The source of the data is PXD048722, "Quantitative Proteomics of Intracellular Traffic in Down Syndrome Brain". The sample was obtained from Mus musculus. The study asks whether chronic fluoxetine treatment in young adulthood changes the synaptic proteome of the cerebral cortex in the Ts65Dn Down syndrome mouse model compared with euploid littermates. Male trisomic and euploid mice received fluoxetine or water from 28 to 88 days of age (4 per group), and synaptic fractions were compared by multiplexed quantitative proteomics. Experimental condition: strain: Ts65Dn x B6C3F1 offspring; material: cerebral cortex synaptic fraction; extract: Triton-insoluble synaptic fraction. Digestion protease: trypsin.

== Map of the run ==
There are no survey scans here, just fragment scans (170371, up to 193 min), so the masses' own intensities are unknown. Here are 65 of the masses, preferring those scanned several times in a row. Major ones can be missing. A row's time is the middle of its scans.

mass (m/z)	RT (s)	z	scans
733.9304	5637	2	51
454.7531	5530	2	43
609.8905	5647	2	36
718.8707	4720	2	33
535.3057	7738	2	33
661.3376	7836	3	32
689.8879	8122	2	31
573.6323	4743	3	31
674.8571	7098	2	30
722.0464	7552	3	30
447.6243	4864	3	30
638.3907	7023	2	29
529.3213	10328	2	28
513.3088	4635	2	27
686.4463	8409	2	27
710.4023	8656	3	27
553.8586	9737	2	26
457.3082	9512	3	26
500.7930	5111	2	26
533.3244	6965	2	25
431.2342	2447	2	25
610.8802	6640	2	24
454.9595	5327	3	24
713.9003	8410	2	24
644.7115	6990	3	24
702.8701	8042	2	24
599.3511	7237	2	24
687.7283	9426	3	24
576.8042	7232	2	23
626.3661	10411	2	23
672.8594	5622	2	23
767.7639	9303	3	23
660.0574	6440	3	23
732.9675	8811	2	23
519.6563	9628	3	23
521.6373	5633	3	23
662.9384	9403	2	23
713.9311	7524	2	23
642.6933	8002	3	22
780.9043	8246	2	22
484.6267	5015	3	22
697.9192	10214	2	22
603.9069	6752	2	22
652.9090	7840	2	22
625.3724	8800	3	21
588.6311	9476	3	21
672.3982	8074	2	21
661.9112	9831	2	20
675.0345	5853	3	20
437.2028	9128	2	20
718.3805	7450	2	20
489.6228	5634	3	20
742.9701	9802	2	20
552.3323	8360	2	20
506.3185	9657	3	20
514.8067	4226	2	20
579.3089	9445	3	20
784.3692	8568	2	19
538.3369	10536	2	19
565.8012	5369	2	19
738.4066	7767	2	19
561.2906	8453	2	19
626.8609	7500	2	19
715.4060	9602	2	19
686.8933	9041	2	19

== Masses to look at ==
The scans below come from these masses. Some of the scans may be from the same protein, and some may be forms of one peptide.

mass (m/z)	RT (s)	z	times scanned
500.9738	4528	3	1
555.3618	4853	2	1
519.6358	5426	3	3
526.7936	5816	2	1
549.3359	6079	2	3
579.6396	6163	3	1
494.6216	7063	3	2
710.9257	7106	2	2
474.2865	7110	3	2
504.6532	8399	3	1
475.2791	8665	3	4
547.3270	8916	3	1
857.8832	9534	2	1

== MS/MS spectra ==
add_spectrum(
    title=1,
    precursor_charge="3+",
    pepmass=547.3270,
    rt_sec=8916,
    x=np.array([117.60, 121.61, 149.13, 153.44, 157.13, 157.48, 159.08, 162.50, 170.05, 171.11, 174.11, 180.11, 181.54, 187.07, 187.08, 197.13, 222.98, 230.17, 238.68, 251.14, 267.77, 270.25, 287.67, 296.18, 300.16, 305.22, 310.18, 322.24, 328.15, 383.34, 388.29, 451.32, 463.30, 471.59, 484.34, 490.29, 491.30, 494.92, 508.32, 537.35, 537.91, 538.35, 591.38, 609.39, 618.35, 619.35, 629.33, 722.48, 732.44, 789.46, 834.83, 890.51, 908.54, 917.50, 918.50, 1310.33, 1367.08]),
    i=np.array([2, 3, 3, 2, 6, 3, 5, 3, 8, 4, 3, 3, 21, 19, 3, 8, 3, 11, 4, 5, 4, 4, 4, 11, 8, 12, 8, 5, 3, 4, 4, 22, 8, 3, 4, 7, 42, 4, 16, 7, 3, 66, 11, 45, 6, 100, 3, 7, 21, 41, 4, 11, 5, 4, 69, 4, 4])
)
Best match: [+304.2071]-WQIGEIASK[+304.2071]
Match probability: 99%
Protein: Protein SCAI (Scai, Q8C8N2)
Fragment ions: 159.08: internal AS; 171.11: internal IG; 187.07: internal GE; 300.16: internal IGE; 305.22: intact tag; 451.32: y_1; 463.30: a_1; 491.30: b_1; 538.35: y_2; 591.38: y_3-H2O; 609.39: y_3; 619.35: b_2; 722.48: y_4; 732.44: b_3; 789.46: b_4; 890.51: a_5; 908.54: y_6; 918.50: b_5

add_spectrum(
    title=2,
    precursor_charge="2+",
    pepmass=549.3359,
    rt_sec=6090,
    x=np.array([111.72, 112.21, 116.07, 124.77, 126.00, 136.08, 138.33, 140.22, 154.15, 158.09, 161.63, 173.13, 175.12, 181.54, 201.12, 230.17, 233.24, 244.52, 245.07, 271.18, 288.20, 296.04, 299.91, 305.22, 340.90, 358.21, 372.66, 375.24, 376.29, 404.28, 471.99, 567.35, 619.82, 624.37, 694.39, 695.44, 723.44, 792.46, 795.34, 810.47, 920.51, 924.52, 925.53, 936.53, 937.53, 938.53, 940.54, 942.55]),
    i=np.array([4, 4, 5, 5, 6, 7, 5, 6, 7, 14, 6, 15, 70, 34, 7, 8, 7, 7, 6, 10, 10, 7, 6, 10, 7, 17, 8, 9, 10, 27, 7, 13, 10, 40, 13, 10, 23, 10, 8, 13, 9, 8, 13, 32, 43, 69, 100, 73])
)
Best match: [+304.2071]-VYGVSLR
Match probability: 99%
Protein: SH3 domain-binding protein 1 (Sh3bp1, P55194)
Fragment ions: 136.08: imm. Y; 158.09: y_1-NH3; 175.12: y_1; 271.18: y_2-NH3; 288.20: y_2; 305.22: intact tag; 358.21: y_3-NH3; 375.24: y_3; 376.29: a_1; 404.28: b_1; 567.35: b_2; 624.37: b_3; 694.39: y_6; 695.44: a_4; 723.44: b_4; 792.46: b_5-H2O; 810.47: b_5

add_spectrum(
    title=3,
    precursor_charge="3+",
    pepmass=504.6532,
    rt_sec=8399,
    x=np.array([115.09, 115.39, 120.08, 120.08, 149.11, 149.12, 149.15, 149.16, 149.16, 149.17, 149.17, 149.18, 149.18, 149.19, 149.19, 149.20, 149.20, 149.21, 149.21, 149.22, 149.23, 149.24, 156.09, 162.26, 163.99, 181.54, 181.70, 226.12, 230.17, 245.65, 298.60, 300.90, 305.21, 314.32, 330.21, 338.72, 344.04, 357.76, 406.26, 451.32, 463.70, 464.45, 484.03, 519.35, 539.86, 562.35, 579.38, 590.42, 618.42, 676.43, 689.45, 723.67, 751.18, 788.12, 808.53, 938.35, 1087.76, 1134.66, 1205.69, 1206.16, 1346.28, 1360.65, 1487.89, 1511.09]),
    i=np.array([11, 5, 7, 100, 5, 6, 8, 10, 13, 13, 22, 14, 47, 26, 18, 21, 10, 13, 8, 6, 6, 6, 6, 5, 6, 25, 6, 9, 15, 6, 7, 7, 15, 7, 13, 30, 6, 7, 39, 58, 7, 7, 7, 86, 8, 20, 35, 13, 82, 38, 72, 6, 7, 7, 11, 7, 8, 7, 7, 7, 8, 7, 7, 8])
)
Best match: [+304.2071]-TLVAFPQK[+304.2071]
Match probability: 99%
Protein: NADH dehydrogenase (Ubiquinone) flavoprotein 3 (Ndufv3, Q91WP8)
Fragment ions: 120.08: imm. F; 226.12: internal PQ; 305.21: intact tag; 330.21: y_3-NH3^2; 338.72: y_3^2; 406.26: b_1; 451.32: y_1; 519.35: b_2; 562.35: y_2-NH3; 579.38: y_2; 590.42: a_3; 618.42: b_3; 676.43: y_3; 689.45: b_4

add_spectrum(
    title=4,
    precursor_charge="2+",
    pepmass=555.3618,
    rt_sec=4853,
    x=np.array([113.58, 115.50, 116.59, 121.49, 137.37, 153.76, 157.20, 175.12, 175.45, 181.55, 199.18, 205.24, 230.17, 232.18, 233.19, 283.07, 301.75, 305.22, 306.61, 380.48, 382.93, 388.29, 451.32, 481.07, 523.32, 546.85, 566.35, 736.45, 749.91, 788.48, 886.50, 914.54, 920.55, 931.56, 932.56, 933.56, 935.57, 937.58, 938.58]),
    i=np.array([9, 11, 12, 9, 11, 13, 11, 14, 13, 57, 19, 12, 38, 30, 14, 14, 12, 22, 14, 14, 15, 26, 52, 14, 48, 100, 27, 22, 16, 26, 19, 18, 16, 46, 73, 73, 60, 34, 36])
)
Best match: no peptide assigned

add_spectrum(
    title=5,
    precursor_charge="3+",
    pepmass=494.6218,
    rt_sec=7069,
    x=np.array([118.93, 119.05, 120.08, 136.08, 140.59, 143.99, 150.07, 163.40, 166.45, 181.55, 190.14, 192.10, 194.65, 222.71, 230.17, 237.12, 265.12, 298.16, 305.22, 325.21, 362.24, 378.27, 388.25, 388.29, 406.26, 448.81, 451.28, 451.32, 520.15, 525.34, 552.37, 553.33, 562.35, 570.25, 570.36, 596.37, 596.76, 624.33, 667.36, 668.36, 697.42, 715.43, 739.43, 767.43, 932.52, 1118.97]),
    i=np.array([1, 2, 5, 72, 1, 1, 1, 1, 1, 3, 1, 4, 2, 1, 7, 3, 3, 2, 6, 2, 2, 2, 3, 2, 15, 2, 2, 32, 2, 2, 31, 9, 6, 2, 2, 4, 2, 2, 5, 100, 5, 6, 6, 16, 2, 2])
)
Best match: [+304.2071]-TFDVYTK[+304.2071]
Match probability: 99%
Protein: Protein SCAI (Scai, Q8C8N2)
Fragment ions: 120.08: imm. F; 136.08: imm. Y; 237.12: internal YT-CO; 265.12: internal YT; 305.22: intact tag; 378.27: a_1; 406.26: b_1; 451.32: y_1; 525.34: a_2; 552.37: y_2; 553.33: b_2; 668.36: b_3; 697.42: y_3-H2O; 715.43: y_3; 739.43: a_4; 767.43: b_4

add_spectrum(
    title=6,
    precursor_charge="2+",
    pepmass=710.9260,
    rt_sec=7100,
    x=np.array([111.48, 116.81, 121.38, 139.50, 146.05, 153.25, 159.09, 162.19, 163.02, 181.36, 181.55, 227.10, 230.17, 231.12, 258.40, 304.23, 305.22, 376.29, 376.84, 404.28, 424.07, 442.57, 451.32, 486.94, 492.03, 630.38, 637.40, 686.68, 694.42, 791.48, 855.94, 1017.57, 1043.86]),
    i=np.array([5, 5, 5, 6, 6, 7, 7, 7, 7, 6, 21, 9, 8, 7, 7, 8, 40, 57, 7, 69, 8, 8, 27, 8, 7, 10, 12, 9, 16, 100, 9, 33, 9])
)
Best match: [+304.2071]-VPEPGWK[+304.2071]
Match probability: 99%
Protein: NADH dehydrogenase (Ubiquinone) flavoprotein 3 (Ndufv3, Q91WP8)
Fragment ions: 159.09: imm. W; 227.10: internal PE; 305.22: intact tag; 376.29: a_1; 404.28: b_1; 451.32: y_1; 630.38: b_3; 637.40: y_2; 694.42: y_3; 791.48: y_4; 1017.57: y_6

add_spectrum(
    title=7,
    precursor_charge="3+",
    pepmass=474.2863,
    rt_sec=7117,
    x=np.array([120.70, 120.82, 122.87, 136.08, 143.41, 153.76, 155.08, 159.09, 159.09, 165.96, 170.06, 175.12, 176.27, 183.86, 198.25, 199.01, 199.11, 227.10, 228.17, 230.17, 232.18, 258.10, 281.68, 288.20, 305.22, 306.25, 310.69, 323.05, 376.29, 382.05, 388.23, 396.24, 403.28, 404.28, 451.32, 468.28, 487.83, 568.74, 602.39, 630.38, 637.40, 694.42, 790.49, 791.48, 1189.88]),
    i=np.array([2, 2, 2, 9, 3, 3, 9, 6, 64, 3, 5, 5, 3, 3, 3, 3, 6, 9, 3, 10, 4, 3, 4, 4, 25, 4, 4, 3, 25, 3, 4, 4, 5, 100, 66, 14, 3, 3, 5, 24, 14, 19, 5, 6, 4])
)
Same neutral mass as scan 6, at another charge and at about the same time. Shared peaks include that scan's b_1, b_3, y_1, y_2, y_3 and y_4.
Best match: [+304.2071]-VPEPGWK[+304.2071]
Match probability: 98%
Protein: NADH dehydrogenase (Ubiquinone) flavoprotein 3 (Ndufv3, Q91WP8)
Fragment ions: 155.08: internal PG; 159.09: imm. W; 199.11: internal PE-CO; 227.10: internal PE; 305.22: intact tag; 310.69: y_2-NH3^2; 376.29: a_1; 396.24: y_4^2; 404.28: b_1; 451.32: y_1; 468.28: precursor-H2O^3; 602.39: a_3; 630.38: b_3; 637.40: y_2; 694.42: y_3; 791.48: y_4

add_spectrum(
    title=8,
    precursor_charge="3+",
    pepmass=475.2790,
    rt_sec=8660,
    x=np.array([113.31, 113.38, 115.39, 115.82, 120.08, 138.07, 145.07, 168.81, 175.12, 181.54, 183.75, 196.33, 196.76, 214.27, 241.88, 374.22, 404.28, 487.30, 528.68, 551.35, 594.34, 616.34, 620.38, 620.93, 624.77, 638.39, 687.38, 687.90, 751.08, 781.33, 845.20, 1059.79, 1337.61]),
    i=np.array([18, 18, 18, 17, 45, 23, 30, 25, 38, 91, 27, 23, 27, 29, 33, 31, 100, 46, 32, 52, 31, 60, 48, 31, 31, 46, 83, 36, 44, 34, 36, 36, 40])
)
Best match: [+304.2071]-VFSVAELQAR
Match probability: 99%
Protein: Trafficking protein particle complex subunit 5 (Trappc5, Q9CQA1)
Fragment ions: 120.08: imm. F; 175.12: y_1; 374.22: y_3; 404.28: b_1; 487.30: y_4; 551.35: b_2; 616.34: y_5; 620.38: b_3-H2O; 638.39: b_3; 687.38: y_6

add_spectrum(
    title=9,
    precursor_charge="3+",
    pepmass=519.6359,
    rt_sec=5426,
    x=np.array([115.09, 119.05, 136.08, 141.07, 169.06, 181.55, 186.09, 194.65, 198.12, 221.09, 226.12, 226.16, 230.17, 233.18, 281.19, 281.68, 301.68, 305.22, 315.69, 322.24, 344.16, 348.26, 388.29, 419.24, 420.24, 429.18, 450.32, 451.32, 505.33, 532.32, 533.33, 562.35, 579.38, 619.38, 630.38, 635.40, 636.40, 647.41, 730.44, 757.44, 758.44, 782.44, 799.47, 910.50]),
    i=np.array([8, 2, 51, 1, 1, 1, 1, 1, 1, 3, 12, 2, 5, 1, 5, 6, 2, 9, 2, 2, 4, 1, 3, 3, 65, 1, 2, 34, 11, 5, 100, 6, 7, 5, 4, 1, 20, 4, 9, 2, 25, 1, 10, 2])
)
Best match: [+304.2071]-DLPQYGQK[+304.2071]
Match probability: 99%
Protein: Protein SCAI (Scai, Q8C8N2)
Fragment ions: 136.08: imm. Y; 186.09: internal GQ; 198.12: internal PQ-CO; 221.09: internal YG; 226.12: internal PQ; 226.16: y_1^2; 281.68: y_2-NH3^2; 305.22: intact tag; 420.24: b_1; 451.32: y_1; 505.33: a_2; 533.33: b_2; 562.35: y_2-NH3; 579.38: y_2; 619.38: y_3-NH3; 630.38: b_3; 636.40: y_3; 730.44: a_4; 758.44: b_4; 782.44: y_4-NH3; 799.47: y_4; 910.50: y_5-NH3

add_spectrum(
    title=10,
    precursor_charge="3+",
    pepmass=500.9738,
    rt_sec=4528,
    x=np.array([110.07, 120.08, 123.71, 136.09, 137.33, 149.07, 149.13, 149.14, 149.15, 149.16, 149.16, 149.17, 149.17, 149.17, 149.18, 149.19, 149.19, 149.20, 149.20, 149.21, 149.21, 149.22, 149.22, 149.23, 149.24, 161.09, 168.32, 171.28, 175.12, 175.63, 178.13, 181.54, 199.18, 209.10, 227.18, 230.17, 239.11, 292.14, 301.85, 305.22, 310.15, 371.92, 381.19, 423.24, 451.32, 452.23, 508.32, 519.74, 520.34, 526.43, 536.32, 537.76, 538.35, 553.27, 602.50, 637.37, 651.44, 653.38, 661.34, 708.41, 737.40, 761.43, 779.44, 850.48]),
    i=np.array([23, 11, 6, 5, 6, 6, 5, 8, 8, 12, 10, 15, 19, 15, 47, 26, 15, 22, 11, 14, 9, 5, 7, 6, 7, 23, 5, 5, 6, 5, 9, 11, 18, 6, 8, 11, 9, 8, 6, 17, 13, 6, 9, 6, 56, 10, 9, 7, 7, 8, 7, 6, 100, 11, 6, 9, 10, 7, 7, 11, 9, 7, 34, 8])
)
Best match: LLTAHTAAALSK[+304.2071]
Match probability: 99%
Protein: NADH dehydrogenase (Ubiquinone) flavoprotein 3 (Ndufv3, Q91WP8)
Fragment ions: 110.07: imm. H; 199.18: a_2; 227.18: b_2; 292.14: internal TAH-H2O; 305.22: intact tag; 310.15: internal TAH; 381.19: internal AHTA; 423.24: internal LTAH; 451.32: y_1; 508.32: a_5; 520.34: y_2-H2O; 536.32: b_5; 538.35: y_2; 637.37: b_6; 651.44: y_3; 708.41: b_7; 761.43: b_8-H2O; 779.44: b_8; 850.48: b_9

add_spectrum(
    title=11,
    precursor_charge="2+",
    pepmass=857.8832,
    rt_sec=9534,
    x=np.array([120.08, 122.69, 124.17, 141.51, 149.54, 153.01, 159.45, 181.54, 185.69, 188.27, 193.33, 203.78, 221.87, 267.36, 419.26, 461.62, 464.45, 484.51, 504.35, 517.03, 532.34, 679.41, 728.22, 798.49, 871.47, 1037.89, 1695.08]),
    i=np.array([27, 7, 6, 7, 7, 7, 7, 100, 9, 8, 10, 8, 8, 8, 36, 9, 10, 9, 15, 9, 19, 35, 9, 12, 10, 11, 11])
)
Best match: [+304.2071]-NIFFENSM[+15.9949]DDY
Match probability: 90%
Protein: Protein SCAI (Scai, Q8C8N2)
Fragment ions: 120.08: imm. F; 419.26: b_1; 504.35: a_2; 532.34: b_2; 679.41: b_3

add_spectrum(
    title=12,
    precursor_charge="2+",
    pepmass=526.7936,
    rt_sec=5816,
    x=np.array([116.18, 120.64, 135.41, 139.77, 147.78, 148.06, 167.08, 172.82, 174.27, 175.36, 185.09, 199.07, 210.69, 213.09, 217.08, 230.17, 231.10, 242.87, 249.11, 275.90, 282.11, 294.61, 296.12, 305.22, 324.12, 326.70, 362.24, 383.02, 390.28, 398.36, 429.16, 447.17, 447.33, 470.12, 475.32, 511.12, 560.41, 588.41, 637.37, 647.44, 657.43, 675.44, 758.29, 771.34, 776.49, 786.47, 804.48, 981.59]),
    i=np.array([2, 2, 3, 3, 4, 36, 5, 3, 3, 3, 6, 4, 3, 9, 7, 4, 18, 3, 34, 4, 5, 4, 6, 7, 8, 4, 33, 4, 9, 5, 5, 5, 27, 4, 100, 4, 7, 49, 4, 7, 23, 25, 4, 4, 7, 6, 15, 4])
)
Best match: [+304.2071]-GLISETE
Match probability: 99%
Protein: SH3 domain-binding protein 1 (Sh3bp1, P55194)
Fragment ions: 148.06: y_1; 199.07: internal SE-H2O; 217.08: internal SE; 231.10: y_2-H2O; 249.11: y_2; 305.22: intact tag; 362.24: b_1; 447.17: y_4-H2O; 447.33: a_2; 475.32: b_2; 560.41: a_3; 588.41: b_3; 647.44: a_4; 657.43: b_4-H2O; 675.44: b_4; 776.49: a_5; 786.47: b_5-H2O; 804.48: b_5

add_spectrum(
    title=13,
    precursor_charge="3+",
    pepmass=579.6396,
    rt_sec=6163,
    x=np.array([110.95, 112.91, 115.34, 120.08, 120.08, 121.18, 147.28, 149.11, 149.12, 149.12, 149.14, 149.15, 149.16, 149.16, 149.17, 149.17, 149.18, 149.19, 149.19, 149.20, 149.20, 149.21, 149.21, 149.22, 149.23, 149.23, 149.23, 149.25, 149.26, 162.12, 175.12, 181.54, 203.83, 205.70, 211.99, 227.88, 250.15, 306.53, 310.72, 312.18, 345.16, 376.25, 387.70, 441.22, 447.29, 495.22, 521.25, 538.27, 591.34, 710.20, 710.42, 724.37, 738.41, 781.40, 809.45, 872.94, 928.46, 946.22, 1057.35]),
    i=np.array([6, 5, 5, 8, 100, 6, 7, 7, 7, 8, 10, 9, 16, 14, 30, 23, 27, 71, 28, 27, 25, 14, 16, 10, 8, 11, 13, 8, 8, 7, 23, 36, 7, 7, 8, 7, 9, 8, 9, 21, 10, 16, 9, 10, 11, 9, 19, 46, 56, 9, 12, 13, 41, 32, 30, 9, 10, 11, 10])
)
Best match: [+304.2071]-AASGFAFGSVPEHR
Match probability: 99%
Protein: Glutamate receptor ionotropic, delta-2 (Grid2, Q61625)
Fragment ions: 120.08: imm. F; 175.12: y_1; 312.18: y_2; 376.25: b_1; 441.22: y_3; 447.29: b_2; 521.25: y_4-NH3; 538.27: y_4; 591.34: b_4; 710.42: a_5; 724.37: y_6; 738.41: b_5; 781.40: y_7; 809.45: b_6; 928.46: y_8

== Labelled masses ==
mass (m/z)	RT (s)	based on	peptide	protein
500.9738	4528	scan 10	LLTAHTAAALSK[+304.2071]	Ndufv3
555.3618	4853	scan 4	unknown	-
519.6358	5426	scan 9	[+304.2071]-DLPQYGQK[+304.2071]	Scai
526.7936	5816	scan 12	[+304.2071]-GLISETE	Sh3bp1
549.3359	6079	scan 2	[+304.2071]-VYGVSLR	Sh3bp1
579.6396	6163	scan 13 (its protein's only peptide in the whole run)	[+304.2071]-AASGFAFGSVPEHR	Grid2 (rests on one peptide)
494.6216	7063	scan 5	[+304.2071]-TFDVYTK[+304.2071]	Scai
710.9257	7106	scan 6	[+304.2071]-VPEPGWK[+304.2071]	Ndufv3
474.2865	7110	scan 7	[+304.2071]-VPEPGWK[+304.2071]	Ndufv3
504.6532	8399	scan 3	[+304.2071]-TLVAFPQK[+304.2071]	Ndufv3
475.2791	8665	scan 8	[+304.2071]-VFSVAELQAR	Trappc5
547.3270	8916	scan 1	[+304.2071]-WQIGEIASK[+304.2071]	Scai
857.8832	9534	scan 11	[+304.2071]-NIFFENSM[+15.9949]DDY	Scai

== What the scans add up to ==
- Scans 1, 5, 9 and 11: 4 peptides of Protein SCAI (Scai, Q8C8N2). These scans cover residues 78-85, 94-100, 121-129 and 596-606 of its 606 residues.
- Scans 2 and 12: 2 peptides of SH3 domain-binding protein 1 (Sh3bp1, P55194). These scans cover residues 273-279 and 674-680 of its 680 residues.
- Scans 3, 6, 7 and 10: 3 peptides of NADH dehydrogenase (Ubiquinone) flavoprotein 3 (Ndufv3, Q91WP8). These scans cover residues 67-78, 120-127 and 336-342 of its 469 residues.